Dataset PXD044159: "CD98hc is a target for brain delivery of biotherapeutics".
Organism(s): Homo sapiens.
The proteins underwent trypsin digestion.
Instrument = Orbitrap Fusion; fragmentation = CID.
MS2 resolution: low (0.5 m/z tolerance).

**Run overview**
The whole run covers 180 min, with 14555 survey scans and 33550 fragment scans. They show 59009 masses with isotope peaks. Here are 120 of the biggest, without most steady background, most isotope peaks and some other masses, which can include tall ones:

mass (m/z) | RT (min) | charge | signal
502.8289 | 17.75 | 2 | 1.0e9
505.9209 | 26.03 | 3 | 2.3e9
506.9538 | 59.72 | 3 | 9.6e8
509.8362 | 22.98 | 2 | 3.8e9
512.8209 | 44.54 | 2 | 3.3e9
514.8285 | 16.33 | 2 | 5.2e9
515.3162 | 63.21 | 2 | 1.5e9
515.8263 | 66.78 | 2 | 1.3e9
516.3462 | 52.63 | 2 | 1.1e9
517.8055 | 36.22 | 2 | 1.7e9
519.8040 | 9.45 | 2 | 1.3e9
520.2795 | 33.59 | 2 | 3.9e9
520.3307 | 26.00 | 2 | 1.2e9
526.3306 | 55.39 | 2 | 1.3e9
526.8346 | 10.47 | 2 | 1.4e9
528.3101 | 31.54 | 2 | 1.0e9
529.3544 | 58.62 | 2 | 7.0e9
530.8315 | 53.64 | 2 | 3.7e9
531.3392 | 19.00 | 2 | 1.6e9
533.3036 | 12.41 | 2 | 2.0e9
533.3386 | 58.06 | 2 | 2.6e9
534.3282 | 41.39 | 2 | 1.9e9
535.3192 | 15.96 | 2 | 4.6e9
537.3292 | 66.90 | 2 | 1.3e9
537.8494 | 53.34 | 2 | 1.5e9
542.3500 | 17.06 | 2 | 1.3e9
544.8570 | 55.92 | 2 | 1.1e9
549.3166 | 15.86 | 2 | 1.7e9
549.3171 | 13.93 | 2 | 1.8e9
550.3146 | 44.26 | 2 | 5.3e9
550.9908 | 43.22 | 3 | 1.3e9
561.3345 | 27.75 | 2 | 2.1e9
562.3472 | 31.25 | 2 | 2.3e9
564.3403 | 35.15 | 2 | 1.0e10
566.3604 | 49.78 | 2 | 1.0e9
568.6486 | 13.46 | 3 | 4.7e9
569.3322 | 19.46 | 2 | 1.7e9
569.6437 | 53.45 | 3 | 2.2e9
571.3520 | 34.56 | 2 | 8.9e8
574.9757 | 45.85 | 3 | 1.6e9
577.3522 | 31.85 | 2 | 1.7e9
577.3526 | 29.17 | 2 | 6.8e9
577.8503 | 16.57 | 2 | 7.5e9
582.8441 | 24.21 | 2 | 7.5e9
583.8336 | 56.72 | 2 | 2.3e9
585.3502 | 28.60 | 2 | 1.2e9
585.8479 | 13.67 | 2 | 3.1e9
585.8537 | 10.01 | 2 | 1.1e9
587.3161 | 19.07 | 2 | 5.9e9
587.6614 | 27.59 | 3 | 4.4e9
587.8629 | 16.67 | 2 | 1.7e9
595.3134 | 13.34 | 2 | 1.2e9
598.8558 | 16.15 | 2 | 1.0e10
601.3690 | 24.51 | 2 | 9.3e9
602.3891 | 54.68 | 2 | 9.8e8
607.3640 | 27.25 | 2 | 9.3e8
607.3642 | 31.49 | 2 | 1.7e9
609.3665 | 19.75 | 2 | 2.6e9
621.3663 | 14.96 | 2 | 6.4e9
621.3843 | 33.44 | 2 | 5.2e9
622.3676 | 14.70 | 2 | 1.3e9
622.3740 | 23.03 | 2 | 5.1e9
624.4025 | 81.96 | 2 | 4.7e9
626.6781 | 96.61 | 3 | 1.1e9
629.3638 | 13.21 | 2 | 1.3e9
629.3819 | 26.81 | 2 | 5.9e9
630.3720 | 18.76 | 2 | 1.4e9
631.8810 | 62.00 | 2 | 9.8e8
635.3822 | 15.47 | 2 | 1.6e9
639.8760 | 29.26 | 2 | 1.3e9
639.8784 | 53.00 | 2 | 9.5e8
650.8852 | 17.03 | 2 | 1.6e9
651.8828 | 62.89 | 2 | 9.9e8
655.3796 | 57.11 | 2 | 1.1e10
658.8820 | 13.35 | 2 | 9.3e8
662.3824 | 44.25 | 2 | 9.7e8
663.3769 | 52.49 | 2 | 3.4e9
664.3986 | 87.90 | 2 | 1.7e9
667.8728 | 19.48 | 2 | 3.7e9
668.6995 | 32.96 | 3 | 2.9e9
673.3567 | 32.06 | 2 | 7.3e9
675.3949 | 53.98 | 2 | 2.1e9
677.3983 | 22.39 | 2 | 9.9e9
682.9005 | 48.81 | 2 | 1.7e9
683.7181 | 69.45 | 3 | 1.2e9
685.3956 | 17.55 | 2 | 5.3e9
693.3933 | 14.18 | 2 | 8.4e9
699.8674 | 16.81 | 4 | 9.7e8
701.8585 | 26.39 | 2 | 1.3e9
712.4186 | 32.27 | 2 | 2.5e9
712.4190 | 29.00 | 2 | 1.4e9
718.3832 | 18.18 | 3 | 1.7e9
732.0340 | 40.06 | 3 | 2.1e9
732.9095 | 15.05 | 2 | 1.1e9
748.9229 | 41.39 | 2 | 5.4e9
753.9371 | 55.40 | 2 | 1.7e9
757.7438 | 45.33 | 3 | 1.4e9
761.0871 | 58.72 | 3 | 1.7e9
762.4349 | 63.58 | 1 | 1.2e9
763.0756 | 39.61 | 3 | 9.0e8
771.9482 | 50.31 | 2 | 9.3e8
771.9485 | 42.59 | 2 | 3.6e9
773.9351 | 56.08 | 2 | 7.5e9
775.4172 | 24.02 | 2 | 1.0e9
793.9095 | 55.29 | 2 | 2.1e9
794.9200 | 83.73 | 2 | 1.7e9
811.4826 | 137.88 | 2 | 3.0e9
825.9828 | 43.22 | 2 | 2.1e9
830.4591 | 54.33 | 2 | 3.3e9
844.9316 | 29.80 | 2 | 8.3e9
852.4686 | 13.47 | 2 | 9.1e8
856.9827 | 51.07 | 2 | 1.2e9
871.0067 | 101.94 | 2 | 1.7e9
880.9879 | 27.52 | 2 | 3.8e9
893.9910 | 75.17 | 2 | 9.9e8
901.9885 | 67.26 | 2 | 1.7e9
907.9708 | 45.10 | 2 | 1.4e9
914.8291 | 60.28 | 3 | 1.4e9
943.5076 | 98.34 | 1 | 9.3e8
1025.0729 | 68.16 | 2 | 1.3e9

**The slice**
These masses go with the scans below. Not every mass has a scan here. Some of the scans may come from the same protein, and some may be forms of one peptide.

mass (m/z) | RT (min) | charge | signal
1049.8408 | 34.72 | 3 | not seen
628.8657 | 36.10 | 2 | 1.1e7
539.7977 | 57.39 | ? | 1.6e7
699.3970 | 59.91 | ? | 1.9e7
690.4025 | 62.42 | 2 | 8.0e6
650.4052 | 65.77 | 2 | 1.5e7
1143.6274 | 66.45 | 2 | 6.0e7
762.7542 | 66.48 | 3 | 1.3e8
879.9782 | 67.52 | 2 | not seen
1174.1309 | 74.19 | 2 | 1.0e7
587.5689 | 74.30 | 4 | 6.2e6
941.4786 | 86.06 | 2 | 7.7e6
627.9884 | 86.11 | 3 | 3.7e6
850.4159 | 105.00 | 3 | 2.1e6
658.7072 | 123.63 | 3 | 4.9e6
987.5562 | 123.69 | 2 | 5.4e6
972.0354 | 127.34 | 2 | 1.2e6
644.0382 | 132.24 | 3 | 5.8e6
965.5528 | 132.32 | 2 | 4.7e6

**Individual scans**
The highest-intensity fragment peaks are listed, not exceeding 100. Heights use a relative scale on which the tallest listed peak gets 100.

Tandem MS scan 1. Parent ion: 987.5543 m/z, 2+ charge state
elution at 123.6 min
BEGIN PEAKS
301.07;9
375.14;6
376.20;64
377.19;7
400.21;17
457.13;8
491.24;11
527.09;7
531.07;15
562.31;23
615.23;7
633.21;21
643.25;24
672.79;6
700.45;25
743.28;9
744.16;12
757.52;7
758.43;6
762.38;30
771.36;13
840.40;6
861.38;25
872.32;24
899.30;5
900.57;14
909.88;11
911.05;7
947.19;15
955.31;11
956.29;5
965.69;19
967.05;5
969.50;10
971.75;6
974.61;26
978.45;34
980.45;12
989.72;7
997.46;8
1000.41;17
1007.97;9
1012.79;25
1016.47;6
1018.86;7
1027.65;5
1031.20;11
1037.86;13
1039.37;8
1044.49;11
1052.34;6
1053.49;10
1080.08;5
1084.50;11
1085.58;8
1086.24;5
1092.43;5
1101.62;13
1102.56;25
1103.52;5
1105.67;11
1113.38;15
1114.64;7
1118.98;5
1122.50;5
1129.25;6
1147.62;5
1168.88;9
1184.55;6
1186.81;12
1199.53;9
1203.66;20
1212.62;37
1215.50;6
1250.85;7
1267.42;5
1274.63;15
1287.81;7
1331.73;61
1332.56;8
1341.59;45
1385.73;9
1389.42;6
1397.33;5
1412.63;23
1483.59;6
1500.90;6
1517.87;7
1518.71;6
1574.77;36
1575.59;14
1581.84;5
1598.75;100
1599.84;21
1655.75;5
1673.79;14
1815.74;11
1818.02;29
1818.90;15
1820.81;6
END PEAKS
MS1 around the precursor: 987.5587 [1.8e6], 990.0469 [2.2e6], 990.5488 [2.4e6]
Candidates:
* (+229.16)-AVGWGATQLVEAADK(+229.16): 99%
Source protein: Huntingtin-interacting protein 1-related protein (HIP1R, O75146)
Assigned peaks: [(301.07, "b1"), (376.20, "y1"), (377.19, "y1 M+1"), (400.21, "b2"), (457.13, "b3"), (491.24, "y2"), (562.31, "y3"), (633.21, "y4"), (643.25, "b4"), (700.45, "b5"), (743.28, "a6"), (762.38, "y5"), (771.36, "b6"), (861.38, "y6"), (872.32, "b7"), (974.61, "y7"), (978.45, "p-H2O^2"), (1000.41, "b8"), (1084.50, "y8-H2O"), (1102.56, "y8"), (1103.52, "y8 M+1"), (1113.38, "b9"), (1184.55, "a10"), (1203.66, "y9"), (1212.62, "b10"), (1274.63, "y10"), (1331.73, "y11"), (1332.56, "y11 M+1"), (1341.59, "b11"), (1412.63, "b12"), (1483.59, "b13"), (1517.87, "y12"), (1518.71, "y12 M+1"), (1574.77, "y13"), (1575.59, "y13 M+1"), (1581.84, "b14-NH3"), (1598.75, "b14"), (1599.84, "b14 M+1"), (1655.75, "y14-H2O"), (1673.79, "y14")]

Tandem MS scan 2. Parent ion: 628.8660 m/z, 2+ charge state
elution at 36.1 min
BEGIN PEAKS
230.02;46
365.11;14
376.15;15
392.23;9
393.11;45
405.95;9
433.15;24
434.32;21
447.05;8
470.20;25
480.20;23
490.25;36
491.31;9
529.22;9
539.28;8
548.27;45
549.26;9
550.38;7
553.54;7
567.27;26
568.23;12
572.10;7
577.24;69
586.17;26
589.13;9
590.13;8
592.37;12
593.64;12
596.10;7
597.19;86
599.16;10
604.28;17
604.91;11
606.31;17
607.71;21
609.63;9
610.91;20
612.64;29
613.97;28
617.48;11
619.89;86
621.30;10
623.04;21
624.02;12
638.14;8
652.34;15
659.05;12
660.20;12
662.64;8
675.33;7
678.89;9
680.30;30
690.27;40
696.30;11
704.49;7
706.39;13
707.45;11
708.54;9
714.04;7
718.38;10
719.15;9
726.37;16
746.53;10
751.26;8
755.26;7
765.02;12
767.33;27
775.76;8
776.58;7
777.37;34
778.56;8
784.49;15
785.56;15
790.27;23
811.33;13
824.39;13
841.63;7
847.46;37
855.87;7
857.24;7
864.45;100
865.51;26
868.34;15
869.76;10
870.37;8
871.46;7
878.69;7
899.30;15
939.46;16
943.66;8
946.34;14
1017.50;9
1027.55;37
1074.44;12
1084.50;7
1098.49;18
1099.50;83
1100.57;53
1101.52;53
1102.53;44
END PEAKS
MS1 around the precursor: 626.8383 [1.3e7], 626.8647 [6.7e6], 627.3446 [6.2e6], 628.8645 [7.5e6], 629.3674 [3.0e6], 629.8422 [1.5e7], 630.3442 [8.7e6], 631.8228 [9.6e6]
Candidates:
* (+229.16)-YSSLSGGK(+229.16): 99%
Source protein: Pleckstrin homology-like domain family B member 2 (PHLDB2, Q86SQ0)
Assigned peaks: [(365.11, "a1"), (376.15, "y1"), (393.11, "b1"), (433.15, "y2"), (480.20, "b2"), (490.25, "y3"), (491.31, "y3 M+1"), (539.28, "a3"), (567.27, "b3"), (568.23, "b3 M+1"), (577.24, "y4"), (619.89, "p-H2O^2"), (680.30, "b4"), (690.27, "y5"), (767.33, "b5"), (777.37, "y6"), (778.56, "y6 M+1"), (824.39, "b6"), (864.45, "y7"), (865.51, "y7 M+1")]

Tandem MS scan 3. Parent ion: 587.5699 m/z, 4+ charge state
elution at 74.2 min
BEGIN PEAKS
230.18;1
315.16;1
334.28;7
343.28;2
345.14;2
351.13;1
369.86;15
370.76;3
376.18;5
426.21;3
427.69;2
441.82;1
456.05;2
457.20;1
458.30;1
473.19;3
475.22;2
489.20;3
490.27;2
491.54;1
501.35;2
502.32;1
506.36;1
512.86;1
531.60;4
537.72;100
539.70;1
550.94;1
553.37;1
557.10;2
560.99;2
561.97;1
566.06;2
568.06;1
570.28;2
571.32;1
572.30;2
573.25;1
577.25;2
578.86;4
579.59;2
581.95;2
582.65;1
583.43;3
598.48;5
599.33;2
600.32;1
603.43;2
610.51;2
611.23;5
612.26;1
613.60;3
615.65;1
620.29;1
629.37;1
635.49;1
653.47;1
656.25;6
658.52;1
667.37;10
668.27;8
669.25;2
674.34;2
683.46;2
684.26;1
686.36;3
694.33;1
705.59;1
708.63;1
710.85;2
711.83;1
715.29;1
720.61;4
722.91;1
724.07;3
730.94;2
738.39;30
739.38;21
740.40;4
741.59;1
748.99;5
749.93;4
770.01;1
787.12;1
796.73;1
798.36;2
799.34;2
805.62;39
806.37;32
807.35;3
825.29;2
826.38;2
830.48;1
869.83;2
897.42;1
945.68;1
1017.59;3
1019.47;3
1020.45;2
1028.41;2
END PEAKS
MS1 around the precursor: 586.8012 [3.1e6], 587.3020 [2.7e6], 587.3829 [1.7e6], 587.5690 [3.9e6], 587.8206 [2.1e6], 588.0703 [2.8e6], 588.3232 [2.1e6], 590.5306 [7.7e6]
Candidates:
* (+229.16)-LGPLGAP(+15.99)GEDGRP(+15.99)GPP(+15.99)GSIGIR: 70%
Source protein: Collagen alpha-2(V) chain (COL5A2, P05997), if the peptide is right
Assigned peaks: [(343.28, "b1"), (369.86, "b6^2"), (537.72, "y16^3"), (598.48, "y12^2"), (610.51, "b4"), (667.37, "b5"), (683.46, "b12^2"), (738.39, "b6"), (748.99, "y15^2"), (805.62, "y16^2")]

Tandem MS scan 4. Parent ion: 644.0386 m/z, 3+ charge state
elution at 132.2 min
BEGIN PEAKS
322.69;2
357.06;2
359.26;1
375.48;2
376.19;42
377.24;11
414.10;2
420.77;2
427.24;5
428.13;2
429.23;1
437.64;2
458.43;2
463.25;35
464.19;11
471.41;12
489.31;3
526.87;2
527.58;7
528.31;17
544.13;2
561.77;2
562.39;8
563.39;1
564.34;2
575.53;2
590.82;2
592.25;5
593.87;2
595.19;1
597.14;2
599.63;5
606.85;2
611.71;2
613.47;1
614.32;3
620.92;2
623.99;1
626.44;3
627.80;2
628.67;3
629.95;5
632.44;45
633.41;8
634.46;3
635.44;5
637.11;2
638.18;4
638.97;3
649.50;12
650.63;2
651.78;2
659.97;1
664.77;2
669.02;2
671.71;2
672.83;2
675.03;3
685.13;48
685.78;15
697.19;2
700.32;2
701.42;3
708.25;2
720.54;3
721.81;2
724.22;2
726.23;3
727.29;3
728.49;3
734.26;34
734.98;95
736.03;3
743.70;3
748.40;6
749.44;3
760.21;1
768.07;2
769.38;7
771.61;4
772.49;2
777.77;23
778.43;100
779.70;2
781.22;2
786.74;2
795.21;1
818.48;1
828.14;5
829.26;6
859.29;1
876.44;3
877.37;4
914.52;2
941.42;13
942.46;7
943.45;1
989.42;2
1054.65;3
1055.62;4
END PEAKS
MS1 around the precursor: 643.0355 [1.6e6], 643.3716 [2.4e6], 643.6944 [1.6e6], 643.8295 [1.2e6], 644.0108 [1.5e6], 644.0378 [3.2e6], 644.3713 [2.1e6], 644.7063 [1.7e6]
Candidates:
* (+229.16)-GAAAEAAGILQDAVSK(+229.16): 99%
Source protein: Huntingtin-interacting protein 1-related protein (HIP1R, O75146)
Assigned peaks: [(376.19, "y1"), (377.24, "y1 M+1"), (463.25, "y2"), (464.19, "y2 M+1"), (471.41, "b9^2"), (562.39, "y3"), (563.39, "y3 M+1"), (633.41, "y4"), (634.46, "y4 M+1"), (649.50, "b12^2"), (685.13, "b13^2"), (734.26, "b14^2"), (748.40, "y5"), (749.44, "y5 M+1"), (777.77, "b15^2 or y14-H2O^2"), (876.44, "y6"), (941.42, "b9"), (942.46, "b9 M+1"), (1054.65, "b10")]

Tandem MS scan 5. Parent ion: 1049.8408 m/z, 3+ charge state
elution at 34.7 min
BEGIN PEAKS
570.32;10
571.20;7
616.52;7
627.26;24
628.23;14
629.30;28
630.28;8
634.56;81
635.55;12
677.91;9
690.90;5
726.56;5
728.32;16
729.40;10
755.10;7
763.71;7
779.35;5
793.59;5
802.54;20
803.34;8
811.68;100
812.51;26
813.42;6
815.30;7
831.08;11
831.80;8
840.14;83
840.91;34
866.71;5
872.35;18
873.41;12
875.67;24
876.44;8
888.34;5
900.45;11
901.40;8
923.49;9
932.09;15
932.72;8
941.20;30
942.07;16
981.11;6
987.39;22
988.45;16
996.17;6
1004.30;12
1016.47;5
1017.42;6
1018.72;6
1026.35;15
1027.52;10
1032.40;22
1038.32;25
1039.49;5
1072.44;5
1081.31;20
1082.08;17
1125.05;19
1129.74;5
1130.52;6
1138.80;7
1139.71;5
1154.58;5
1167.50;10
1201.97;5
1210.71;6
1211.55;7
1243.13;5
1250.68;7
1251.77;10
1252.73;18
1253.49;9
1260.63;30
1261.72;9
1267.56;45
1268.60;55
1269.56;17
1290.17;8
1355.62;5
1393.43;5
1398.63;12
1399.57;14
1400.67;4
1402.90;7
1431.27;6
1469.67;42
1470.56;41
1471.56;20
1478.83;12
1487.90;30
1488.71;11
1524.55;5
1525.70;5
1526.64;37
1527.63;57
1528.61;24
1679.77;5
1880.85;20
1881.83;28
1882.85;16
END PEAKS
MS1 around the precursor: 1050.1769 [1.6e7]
Candidates:
* (+229.16)-GPTGSP(+15.99)GTSGPP(+15.99)GSAGPP(+15.99)GSP(+15.99)GPQGSTGPQGIR: 60%
Source protein: Collagen alpha-2(V) chain (COL5A2, P05997), if the peptide is right
Assigned peaks: [(570.32, "y5"), (627.26, "y6"), (629.30, "b5"), (630.28, "b5 M+1"), (634.56, "y13^2"), (677.91, "y14^2"), (728.32, "y7"), (729.40, "y7 M+1"), (763.71, "b16^2"), (811.68, "y17^2"), (815.30, "y8"), (840.14, "y18^2"), (872.35, "y9"), (873.41, "y9 M+1"), (875.67, "y19^2"), (888.34, "b19-H2O^2"), (900.45, "b8"), (901.40, "b8 M+1"), (932.09, "b20-H2O^2"), (941.20, "b20^2"), (987.39, "b9"), (988.45, "b9 M+1"), (1004.30, "y22^2"), (1016.47, "a10"), (1026.35, "b10-H2O or b22^2"), (1081.31, "y24^2"), (1154.58, "y12"), (1167.50, "b25^2"), (1210.71, "b26^2"), (1267.56, "y13"), (1398.63, "b14"), (1431.27, "y32^2"), (1469.67, "b15"), (1470.56, "b15 M+1"), (1524.55, "y16"), (1525.70, "y16 M+1"), (1526.64, "b16"), (1880.85, "b20"), (1881.83, "b20 M+1")]

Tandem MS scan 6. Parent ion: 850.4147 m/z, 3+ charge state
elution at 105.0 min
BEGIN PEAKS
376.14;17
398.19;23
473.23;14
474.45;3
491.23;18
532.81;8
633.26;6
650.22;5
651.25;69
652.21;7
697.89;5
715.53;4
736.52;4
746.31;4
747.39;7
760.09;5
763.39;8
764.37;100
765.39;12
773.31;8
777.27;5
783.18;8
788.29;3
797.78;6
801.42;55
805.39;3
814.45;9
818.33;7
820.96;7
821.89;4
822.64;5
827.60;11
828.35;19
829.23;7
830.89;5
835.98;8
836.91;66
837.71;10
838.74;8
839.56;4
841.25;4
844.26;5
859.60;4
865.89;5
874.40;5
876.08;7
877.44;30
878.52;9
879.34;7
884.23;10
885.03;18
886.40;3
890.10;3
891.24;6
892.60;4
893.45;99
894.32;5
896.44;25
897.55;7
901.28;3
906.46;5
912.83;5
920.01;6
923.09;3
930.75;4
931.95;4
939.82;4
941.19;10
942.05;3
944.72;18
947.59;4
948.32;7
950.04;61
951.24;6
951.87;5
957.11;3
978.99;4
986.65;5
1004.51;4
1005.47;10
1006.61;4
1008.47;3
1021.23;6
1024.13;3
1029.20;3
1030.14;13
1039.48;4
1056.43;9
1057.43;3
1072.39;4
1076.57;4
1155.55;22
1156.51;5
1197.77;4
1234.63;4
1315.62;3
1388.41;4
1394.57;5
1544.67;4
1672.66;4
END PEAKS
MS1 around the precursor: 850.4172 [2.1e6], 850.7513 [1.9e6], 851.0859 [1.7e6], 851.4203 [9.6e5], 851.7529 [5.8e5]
Candidates:
* (+229.16)-PAPC(+57.02)QIC(+57.02)VC(+57.02)DNGAILC(+57.02)DK(+229.16): 99%
Source protein: Collagen alpha-2(V) chain (COL5A2, P05997)
Assigned peaks: [(376.14, "y1"), (398.19, "b2"), (473.23, "y2-H2O"), (491.23, "y2"), (633.26, "y3-H2O"), (651.25, "y3"), (652.21, "y3 M+1"), (697.89, "y10^2"), (746.31, "y4-H2O"), (764.37, "y4"), (765.39, "y4 M+1"), (801.42, "b12^2"), (827.60, "y12^2"), (828.35, "b13-H2O^2 or b13-NH3^2"), (836.91, "b13^2"), (877.44, "y5"), (878.52, "y5 M+1"), (884.23, "y13^2 or b14-H2O^2"), (893.45, "b14^2"), (896.44, "b6"), (897.55, "b6 M+1"), (941.19, "b15-H2O^2"), (950.04, "b15^2"), (1005.47, "y7"), (1006.61, "y7 M+1"), (1030.14, "b16^2"), (1056.43, "b7"), (1057.43, "b7 M+1"), (1076.57, "y16^2"), (1155.55, "b8"), (1156.51, "b8 M+1"), (1234.63, "y9"), (1315.62, "b9"), (1394.57, "y10"), (1544.67, "b11"), (1672.66, "b13")]

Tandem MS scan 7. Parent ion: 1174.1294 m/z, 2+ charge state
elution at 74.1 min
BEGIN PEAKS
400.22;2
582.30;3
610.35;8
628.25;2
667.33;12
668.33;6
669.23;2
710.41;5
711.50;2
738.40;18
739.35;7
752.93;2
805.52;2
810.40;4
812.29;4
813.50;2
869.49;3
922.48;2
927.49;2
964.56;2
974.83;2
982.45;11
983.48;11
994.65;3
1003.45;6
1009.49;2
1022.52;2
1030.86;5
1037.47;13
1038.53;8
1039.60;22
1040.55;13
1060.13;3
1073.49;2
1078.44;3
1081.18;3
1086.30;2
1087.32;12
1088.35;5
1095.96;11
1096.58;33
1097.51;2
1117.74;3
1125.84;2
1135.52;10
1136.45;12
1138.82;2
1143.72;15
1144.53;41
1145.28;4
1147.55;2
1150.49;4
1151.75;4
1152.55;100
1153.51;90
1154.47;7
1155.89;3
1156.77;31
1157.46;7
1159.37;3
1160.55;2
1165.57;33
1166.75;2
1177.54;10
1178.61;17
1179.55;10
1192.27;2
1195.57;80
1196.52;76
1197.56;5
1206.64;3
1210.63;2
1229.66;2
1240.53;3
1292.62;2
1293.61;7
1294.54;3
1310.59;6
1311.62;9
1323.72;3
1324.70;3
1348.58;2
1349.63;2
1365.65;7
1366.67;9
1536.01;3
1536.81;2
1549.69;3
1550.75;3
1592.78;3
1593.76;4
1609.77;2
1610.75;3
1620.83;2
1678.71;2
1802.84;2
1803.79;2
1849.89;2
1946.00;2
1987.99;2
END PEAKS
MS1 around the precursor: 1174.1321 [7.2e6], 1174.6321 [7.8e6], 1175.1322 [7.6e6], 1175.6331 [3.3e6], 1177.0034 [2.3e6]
Candidates:
* (+229.16)-LGPLGAP(+15.99)GEDGRP(+15.99)GPP(+15.99)GSIGIR: 65%
Source protein: Collagen alpha-2(V) chain (COL5A2, P05997), if the peptide is right
Assigned peaks: [(400.22, "b2"), (582.30, "a4"), (610.35, "b4"), (667.33, "b5"), (668.33, "b5 M+1"), (710.41, "a6"), (738.40, "b6"), (739.35, "b6 M+1"), (805.52, "y16^2"), (812.29, "y8"), (982.45, "y10"), (1009.49, "a9"), (1037.47, "b9"), (1038.53, "b9 M+1"), (1087.32, "b21^2"), (1135.52, "b10-NH3"), (1152.55, "b10"), (1153.51, "b10 M+1"), (1177.54, "y12-H2O"), (1178.61, "y12-NH3"), (1179.55, "y12-NH3 M+1"), (1195.57, "y12"), (1292.62, "y13-H2O"), (1293.61, "y13-NH3"), (1294.54, "y13-NH3 M+1"), (1310.59, "y13"), (1365.65, "b12"), (1592.78, "y16-NH3"), (1593.76, "y16-NH3 M+1"), (1609.77, "y16"), (1610.75, "y16 M+1"), (1802.84, "b17"), (1803.79, "b17 M+1")]

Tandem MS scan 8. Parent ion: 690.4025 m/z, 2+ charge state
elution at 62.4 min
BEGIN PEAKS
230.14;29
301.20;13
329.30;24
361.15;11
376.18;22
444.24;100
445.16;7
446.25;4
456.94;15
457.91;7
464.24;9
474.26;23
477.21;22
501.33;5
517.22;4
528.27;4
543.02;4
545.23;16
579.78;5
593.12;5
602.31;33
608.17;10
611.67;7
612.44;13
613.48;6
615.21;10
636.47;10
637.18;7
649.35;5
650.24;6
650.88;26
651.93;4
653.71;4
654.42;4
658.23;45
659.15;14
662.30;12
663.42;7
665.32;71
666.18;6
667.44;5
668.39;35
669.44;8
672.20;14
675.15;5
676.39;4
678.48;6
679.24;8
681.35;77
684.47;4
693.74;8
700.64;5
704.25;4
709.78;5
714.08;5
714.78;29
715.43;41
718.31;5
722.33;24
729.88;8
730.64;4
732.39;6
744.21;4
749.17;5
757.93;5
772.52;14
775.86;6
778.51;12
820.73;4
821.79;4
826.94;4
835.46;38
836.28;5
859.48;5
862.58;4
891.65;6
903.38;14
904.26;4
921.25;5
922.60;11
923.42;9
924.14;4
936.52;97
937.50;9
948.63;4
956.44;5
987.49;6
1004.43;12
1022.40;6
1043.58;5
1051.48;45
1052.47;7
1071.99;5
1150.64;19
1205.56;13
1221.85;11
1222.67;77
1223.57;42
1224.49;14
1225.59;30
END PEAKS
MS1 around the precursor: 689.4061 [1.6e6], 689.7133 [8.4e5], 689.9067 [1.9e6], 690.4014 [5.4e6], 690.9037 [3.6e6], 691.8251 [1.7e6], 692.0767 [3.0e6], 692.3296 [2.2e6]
Candidates:
* (+229.16)-VDTGIGMTK(+229.16): 99%
Source protein: Heat shock protein HSP 90-beta (HSP90AB1, P08238) (or a close relative)
Assigned peaks: [(301.20, "a1"), (329.30, "b1"), (376.18, "y1"), (444.24, "b2"), (445.16, "b2 M+1"), (477.21, "y2"), (545.23, "b3"), (602.31, "b4"), (665.32, "y4"), (666.18, "y4 M+1"), (681.35, "p-H2O^2"), (715.43, "b5"), (772.52, "b6"), (778.51, "y5"), (835.46, "y6"), (836.28, "y6 M+1"), (903.38, "b7"), (904.26, "b7 M+1"), (936.52, "y7"), (937.50, "y7 M+1"), (1004.43, "b8"), (1051.48, "y8"), (1052.47, "y8 M+1")]

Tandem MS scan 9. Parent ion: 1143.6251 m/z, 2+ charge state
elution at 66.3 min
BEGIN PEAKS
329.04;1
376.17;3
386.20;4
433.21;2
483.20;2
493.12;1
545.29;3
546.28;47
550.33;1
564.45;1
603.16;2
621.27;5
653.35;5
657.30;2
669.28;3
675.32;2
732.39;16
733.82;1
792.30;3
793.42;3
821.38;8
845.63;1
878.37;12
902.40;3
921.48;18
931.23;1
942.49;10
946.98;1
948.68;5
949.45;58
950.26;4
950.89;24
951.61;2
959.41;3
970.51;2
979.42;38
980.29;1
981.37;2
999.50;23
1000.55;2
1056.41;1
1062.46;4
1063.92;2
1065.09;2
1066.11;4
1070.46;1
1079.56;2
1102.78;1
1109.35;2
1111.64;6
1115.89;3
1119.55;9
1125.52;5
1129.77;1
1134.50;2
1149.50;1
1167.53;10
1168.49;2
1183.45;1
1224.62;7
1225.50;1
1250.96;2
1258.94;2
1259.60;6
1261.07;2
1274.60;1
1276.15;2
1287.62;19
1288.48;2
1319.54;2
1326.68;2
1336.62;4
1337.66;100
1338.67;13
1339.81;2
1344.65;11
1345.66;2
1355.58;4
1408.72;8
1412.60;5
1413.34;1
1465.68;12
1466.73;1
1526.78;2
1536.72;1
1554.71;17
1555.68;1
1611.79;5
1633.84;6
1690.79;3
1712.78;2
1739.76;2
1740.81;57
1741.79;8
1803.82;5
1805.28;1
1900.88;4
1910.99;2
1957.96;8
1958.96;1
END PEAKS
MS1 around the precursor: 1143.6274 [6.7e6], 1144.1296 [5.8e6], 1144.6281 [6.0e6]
Candidates:
* (+229.16)-VGPP(+15.99)GPAGAP(+15.99)GPAGPLGEP(+15.99)GK(+229.16): 90%
Source protein: Collagen alpha-2(V) chain (COL5A2, P05997)
Assigned peaks: [(376.17, "y1"), (386.20, "b2"), (433.21, "y2"), (546.28, "y3"), (653.35, "b5"), (657.30, "y4-H2O"), (669.28, "y12^2"), (675.32, "y4"), (732.39, "b6-H2O or y5"), (793.42, "a7"), (821.38, "b7"), (878.37, "b8"), (902.40, "y18^2"), (921.48, "a9"), (942.49, "y7"), (949.45, "b9"), (950.26, "b9 M+1"), (950.89, "y19^2"), (979.42, "y20^2"), (999.50, "y8"), (1000.55, "y8 M+1"), (1062.46, "b10"), (1119.55, "b11"), (1167.53, "y10"), (1168.49, "y10 M+1"), (1224.62, "y11"), (1225.50, "y11 M+1"), (1259.60, "a13"), (1287.62, "b13"), (1288.48, "b13 M+1"), (1337.66, "y12"), (1338.67, "y12 M+1"), (1344.65, "b14"), (1345.66, "b14 M+1"), (1408.72, "y13"), (1465.68, "y14"), (1466.73, "y14 M+1"), (1554.71, "b16"), (1555.68, "b16 M+1"), (1611.79, "b17"), (1633.84, "y16"), (1690.79, "y17"), (1740.81, "b18"), (1741.79, "b18 M+1"), (1803.82, "y18"), (1900.88, "y19"), (1910.99, "b20"), (1957.96, "y20"), (1958.96, "y20 M+1")]

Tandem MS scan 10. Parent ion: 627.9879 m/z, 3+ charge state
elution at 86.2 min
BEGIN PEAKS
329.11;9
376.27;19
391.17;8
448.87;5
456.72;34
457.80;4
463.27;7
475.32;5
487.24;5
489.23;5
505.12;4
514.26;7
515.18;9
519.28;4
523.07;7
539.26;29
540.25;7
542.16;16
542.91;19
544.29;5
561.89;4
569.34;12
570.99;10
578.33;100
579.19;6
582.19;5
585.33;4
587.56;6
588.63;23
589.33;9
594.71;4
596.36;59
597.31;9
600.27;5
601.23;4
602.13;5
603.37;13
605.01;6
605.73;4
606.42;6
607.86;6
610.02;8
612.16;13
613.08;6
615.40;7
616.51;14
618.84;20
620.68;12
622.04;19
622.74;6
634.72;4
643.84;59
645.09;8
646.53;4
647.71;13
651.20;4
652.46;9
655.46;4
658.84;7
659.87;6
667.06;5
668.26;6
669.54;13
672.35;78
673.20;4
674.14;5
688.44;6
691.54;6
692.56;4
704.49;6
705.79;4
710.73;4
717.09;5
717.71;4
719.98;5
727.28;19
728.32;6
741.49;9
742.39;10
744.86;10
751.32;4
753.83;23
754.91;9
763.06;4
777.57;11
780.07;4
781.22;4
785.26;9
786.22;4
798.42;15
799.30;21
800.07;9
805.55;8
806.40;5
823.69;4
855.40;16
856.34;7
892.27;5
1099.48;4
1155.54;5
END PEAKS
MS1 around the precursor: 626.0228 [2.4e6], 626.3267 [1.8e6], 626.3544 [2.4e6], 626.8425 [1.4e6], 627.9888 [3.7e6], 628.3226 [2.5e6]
Candidates:
* (+229.16)-GEAGPTGPMGAMGPLGPR: 99%
Source protein: Collagen alpha-2(V) chain (COL5A2, P05997)
Assigned peaks: [(329.11, "y3"), (487.24, "b3"), (539.26, "y5"), (540.25, "y5 M+1"), (542.16, "y11^2"), (542.91, "b10^2"), (544.29, "b4"), (569.34, "b11-H2O^2"), (570.99, "y12^2"), (578.33, "b11^2 or y6-H2O"), (596.36, "y6"), (597.31, "y6 M+1"), (622.04, "p-H2O^3"), (643.84, "b12^2"), (672.35, "b13^2"), (727.28, "y7"), (728.32, "y7 M+1"), (742.39, "b6"), (777.57, "b15^2"), (798.42, "y8"), (799.30, "b7"), (855.40, "y9"), (856.34, "y9 M+1"), (1155.54, "b11")]

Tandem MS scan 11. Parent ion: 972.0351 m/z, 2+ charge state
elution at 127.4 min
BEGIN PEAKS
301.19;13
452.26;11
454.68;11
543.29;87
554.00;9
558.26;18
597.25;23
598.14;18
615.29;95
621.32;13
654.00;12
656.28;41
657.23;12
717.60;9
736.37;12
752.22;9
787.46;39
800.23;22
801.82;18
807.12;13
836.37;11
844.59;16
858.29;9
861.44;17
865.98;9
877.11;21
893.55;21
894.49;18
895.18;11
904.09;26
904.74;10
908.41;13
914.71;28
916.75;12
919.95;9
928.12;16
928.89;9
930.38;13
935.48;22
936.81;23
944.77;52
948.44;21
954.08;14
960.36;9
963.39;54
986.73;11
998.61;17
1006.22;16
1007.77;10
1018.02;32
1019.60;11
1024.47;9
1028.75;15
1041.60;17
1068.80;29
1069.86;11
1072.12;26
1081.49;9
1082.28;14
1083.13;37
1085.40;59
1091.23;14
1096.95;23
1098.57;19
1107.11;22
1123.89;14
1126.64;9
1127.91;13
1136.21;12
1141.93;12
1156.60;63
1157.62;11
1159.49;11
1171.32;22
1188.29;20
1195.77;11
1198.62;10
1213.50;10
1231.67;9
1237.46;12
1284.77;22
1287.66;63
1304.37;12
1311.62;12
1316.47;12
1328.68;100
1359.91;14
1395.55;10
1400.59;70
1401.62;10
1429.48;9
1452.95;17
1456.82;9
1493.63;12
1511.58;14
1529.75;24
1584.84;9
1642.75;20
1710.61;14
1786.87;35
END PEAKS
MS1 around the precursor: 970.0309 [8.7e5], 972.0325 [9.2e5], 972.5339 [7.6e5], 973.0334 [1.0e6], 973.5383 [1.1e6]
Candidates:
* (+229.16)-ALELMGQLQDQQALR: 99%
Source protein: Huntingtin-interacting protein 1-related protein (HIP1R, O75146)
Assigned peaks: [(301.19, "b1"), (543.29, "b3"), (597.25, "y5-H2O"), (615.29, "y5"), (656.28, "b4"), (657.23, "b4 M+1"), (787.46, "b5"), (844.59, "b6"), (858.29, "y7"), (963.39, "p-H2O^2"), (1156.60, "y10"), (1157.62, "y10 M+1"), (1287.66, "y11"), (1311.62, "b10-NH3"), (1328.68, "b10"), (1400.59, "y12"), (1401.62, "y12 M+1"), (1456.82, "b11"), (1529.75, "y13"), (1584.84, "b12"), (1642.75, "y14")]

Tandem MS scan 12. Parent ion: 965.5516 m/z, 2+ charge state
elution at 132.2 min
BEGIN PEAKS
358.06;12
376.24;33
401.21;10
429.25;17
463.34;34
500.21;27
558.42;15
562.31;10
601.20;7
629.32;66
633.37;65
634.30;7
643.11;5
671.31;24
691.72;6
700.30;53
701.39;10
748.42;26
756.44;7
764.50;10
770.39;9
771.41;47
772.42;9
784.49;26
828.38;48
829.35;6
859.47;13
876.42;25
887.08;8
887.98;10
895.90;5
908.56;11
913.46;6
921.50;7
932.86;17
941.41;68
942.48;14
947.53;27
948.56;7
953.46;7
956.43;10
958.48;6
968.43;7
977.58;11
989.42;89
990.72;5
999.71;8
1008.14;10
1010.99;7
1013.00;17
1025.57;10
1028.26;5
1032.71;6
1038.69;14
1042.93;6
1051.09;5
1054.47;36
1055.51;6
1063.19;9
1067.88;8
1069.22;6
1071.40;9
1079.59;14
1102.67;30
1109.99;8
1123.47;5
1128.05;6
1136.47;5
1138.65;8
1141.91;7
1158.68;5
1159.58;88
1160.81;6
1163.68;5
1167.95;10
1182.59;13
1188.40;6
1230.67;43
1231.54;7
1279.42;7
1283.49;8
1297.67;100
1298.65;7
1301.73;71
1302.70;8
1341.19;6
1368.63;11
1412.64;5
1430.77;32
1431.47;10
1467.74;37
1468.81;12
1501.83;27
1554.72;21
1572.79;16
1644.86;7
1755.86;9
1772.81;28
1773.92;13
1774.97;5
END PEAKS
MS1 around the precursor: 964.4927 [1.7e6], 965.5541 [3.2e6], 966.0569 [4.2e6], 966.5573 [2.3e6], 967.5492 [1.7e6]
The same neutral mass as scan 4, at another charge and at about the same time. The peaks in common include that scan's b9, b10, y1, y2, y3, y4, y5 and y6.
Candidates:
* (+229.16)-GAAAEAAGILQDAVSK(+229.16): 99%
Source protein: Huntingtin-interacting protein 1-related protein (HIP1R, O75146)
Assigned peaks: [(358.06, "b2"), (376.24, "y1"), (401.21, "a3"), (429.25, "b3"), (463.34, "y2"), (500.21, "b4"), (562.31, "y3"), (629.32, "b5"), (633.37, "y4"), (634.30, "y4 M+1"), (700.30, "b6"), (701.39, "b6 M+1"), (748.42, "y5"), (771.41, "b7"), (772.42, "b7 M+1"), (828.38, "b8"), (829.35, "b8 M+1"), (859.47, "y6-NH3"), (876.42, "y6"), (913.46, "a9"), (941.41, "b9"), (942.48, "b9 M+1"), (956.43, "p-H2O^2"), (989.42, "y7"), (1054.47, "b10"), (1055.51, "b10 M+1"), (1102.67, "y8"), (1159.58, "y9"), (1182.59, "b11"), (1230.67, "y10"), (1231.54, "y10 M+1"), (1297.67, "b12"), (1298.65, "b12 M+1"), (1301.73, "y11"), (1302.70, "y11 M+1"), (1368.63, "b13"), (1430.77, "y12"), (1467.74, "b14"), (1468.81, "b14 M+1"), (1501.83, "y13"), (1554.72, "b15"), (1572.79, "y14")]

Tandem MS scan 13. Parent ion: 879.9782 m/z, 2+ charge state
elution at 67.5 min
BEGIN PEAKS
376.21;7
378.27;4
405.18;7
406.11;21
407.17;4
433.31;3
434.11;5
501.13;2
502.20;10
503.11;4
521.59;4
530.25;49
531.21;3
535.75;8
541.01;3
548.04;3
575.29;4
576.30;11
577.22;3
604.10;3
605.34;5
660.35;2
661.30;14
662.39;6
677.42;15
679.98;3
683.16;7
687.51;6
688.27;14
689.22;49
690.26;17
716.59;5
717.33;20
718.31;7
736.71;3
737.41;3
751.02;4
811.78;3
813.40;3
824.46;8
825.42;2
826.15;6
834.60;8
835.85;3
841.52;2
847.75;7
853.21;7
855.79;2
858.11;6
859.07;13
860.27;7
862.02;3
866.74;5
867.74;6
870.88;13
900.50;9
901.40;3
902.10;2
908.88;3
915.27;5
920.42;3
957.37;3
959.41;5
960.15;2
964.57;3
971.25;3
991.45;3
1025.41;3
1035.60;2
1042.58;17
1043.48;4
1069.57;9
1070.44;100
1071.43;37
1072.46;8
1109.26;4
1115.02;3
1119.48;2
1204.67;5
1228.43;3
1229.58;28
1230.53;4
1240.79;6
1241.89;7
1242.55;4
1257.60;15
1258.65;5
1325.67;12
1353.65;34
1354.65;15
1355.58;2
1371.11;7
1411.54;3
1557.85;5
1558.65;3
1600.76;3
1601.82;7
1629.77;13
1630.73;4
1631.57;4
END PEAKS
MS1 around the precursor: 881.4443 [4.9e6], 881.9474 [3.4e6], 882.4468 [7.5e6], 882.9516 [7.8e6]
Candidates:
* (+229.16)-GM(+15.99)P(+15.99)GLP(+15.99)GP(+15.99)AGTPGK(+229.16): 45%
Source protein: Collagen alpha-2(V) chain (COL5A2, P05997), if the peptide is right
Assigned peaks: [(376.21, "y1"), (406.11, "a2"), (433.31, "y2"), (434.11, "b2"), (530.25, "y3"), (531.21, "y3 M+1"), (576.30, "a4"), (604.10, "b4"), (688.27, "y5"), (689.22, "a5"), (717.33, "b5"), (718.31, "b5 M+1"), (870.88, "p-H2O^2"), (1042.58, "y9"), (1229.58, "b11"), (1230.53, "b11 M+1"), (1325.67, "y12")]

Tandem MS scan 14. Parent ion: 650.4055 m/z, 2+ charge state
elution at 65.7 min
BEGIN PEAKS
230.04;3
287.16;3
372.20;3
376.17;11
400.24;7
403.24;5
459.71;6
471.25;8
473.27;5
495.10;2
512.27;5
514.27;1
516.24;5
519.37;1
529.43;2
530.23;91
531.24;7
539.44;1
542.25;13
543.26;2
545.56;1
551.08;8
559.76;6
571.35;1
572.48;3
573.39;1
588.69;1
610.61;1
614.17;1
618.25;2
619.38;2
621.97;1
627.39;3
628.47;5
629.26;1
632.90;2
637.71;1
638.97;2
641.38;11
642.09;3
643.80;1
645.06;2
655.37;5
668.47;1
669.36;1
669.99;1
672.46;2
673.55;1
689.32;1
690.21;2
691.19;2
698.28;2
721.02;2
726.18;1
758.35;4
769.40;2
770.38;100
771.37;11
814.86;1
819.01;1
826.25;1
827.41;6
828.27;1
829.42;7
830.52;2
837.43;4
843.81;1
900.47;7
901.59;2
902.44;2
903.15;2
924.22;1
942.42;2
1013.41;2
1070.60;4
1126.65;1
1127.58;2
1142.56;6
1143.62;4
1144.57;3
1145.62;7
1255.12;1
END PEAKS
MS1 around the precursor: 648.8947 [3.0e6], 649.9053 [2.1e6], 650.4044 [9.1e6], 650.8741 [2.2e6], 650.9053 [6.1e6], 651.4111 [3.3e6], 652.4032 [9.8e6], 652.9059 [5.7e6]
Candidates:
* (+229.16)-GLAALDGPK(+229.16): 99%
Source protein: Cytochrome P450 4X1 (CYP4X1, Q8N118)
Assigned peaks: [(287.16, "b1"), (372.20, "a2"), (376.17, "y1"), (400.24, "b2"), (471.25, "b3"), (473.27, "y2"), (512.27, "y3-H2O"), (530.23, "y3"), (531.24, "y3 M+1"), (542.25, "b4"), (543.26, "b4 M+1"), (641.38, "p-H2O^2"), (655.37, "b5"), (758.35, "y5"), (770.38, "b6"), (771.37, "b6 M+1"), (827.41, "b7"), (828.27, "b7 M+1"), (829.42, "y6"), (830.52, "y6 M+1"), (900.47, "y7"), (901.59, "y7 M+1")]

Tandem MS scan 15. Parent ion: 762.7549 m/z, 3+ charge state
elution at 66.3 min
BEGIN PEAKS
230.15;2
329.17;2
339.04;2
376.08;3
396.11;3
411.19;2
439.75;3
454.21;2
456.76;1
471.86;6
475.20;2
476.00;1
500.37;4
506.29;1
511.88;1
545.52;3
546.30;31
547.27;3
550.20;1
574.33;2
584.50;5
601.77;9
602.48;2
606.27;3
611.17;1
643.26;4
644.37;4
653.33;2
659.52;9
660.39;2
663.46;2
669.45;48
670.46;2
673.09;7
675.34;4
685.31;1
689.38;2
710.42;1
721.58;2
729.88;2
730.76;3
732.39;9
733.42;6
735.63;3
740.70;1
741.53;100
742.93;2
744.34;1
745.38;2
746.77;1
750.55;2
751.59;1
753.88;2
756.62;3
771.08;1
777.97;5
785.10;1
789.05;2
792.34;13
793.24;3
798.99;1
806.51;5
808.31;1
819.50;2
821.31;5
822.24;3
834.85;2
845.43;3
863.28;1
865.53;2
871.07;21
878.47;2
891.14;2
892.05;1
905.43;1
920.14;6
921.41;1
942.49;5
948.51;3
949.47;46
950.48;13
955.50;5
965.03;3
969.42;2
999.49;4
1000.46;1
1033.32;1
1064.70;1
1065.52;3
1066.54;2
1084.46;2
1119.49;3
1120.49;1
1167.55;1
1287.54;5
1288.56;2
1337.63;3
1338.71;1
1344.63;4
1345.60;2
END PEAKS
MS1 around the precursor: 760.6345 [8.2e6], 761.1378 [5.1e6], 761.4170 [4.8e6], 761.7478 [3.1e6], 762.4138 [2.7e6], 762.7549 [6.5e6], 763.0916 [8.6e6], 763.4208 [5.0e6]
Same neutral mass as scan 9, in a different charge state and at about the same time. Recurring here: scan 9's b13, b14, y3, y4, y7, y8, y12 and y12^2.
Candidates:
* (+229.16)-VGPP(+15.99)GPAGAP(+15.99)GPAGPLGEP(+15.99)GK(+229.16): 70%
Source protein: Collagen alpha-2(V) chain (COL5A2, P05997), if the peptide is right
Assigned peaks: [(471.86, "y7^2"), (500.37, "y8^2"), (546.30, "y3"), (547.27, "y3 M+1"), (584.50, "y10^2"), (669.45, "y12^2"), (675.34, "y4"), (732.39, "y5"), (777.97, "b16^2"), (806.51, "b17^2"), (821.31, "b7"), (845.43, "y6"), (871.07, "b18^2"), (878.47, "b8"), (942.49, "y7"), (949.47, "b9"), (950.48, "b9 M+1"), (999.49, "y8"), (1000.46, "y8 M+1"), (1119.49, "b11"), (1120.49, "b11 M+1"), (1287.54, "b13"), (1288.56, "b13 M+1"), (1337.63, "y12"), (1338.71, "y12 M+1"), (1344.63, "b14"), (1345.60, "b14 M+1")]

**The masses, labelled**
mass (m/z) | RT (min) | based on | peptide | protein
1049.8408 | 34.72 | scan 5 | (+229.16)-GPTGSP(+15.99)GTSGPP(+15.99)GSAGPP(+15.99)GSP(+15.99)GPQGSTGPQGIR (uncertain) | COL5A2, if the peptide is right
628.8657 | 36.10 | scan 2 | (+229.16)-YSSLSGGK(+229.16) | PHLDB2
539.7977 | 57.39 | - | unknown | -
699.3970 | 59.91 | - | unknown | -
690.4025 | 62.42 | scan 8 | (+229.16)-VDTGIGMTK(+229.16) | HSP90AB1 (or a close relative)
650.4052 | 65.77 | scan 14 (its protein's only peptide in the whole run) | (+229.16)-GLAALDGPK(+229.16) | CYP4X1 (rests on one peptide)
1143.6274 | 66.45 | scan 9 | (+229.16)-VGPP(+15.99)GPAGAP(+15.99)GPAGPLGEP(+15.99)GK(+229.16) | COL5A2
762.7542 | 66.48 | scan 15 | (+229.16)-VGPP(+15.99)GPAGAP(+15.99)GPAGPLGEP(+15.99)GK(+229.16) (uncertain) | COL5A2, if the peptide is right
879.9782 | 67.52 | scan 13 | (+229.16)-GM(+15.99)P(+15.99)GLP(+15.99)GP(+15.99)AGTPGK(+229.16) (only a guess) | COL5A2, if the peptide is right
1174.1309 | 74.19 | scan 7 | (+229.16)-LGPLGAP(+15.99)GEDGRP(+15.99)GPP(+15.99)GSIGIR (uncertain) | COL5A2, if the peptide is right
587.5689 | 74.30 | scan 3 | (+229.16)-LGPLGAP(+15.99)GEDGRP(+15.99)GPP(+15.99)GSIGIR (uncertain) | COL5A2, if the peptide is right
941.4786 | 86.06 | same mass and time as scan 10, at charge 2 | (+229.16)-GEAGPTGPMGAMGPLGPR | COL5A2
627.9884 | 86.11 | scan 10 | (+229.16)-GEAGPTGPMGAMGPLGPR | COL5A2
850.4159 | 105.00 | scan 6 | (+229.16)-PAPC(+57.02)QIC(+57.02)VC(+57.02)DNGAILC(+57.02)DK(+229.16) | COL5A2
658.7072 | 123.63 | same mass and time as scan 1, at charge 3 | (+229.16)-AVGWGATQLVEAADK(+229.16) | HIP1R
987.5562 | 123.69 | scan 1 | (+229.16)-AVGWGATQLVEAADK(+229.16) | HIP1R
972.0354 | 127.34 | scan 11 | (+229.16)-ALELMGQLQDQQALR | HIP1R
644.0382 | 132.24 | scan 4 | (+229.16)-GAAAEAAGILQDAVSK(+229.16) | HIP1R
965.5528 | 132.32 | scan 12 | (+229.16)-GAAAEAAGILQDAVSK(+229.16) | HIP1R

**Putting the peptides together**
- Scans 1, 4, 11 and 12: 3 peptides of Huntingtin-interacting protein 1-related protein (HIP1R, O75146). These scans cover residues 626-641, 732-746 and 878-892 of its 1068 residues.
- Scans 6, 9 and 10: 3 peptides of Collagen alpha-2(V) chain (COL5A2, P05997). These scans cover residues 56-73, 321-338 and 917-937 of its 1499 residues. Scans 3, 5, 7, 13 and 15 may belong here too.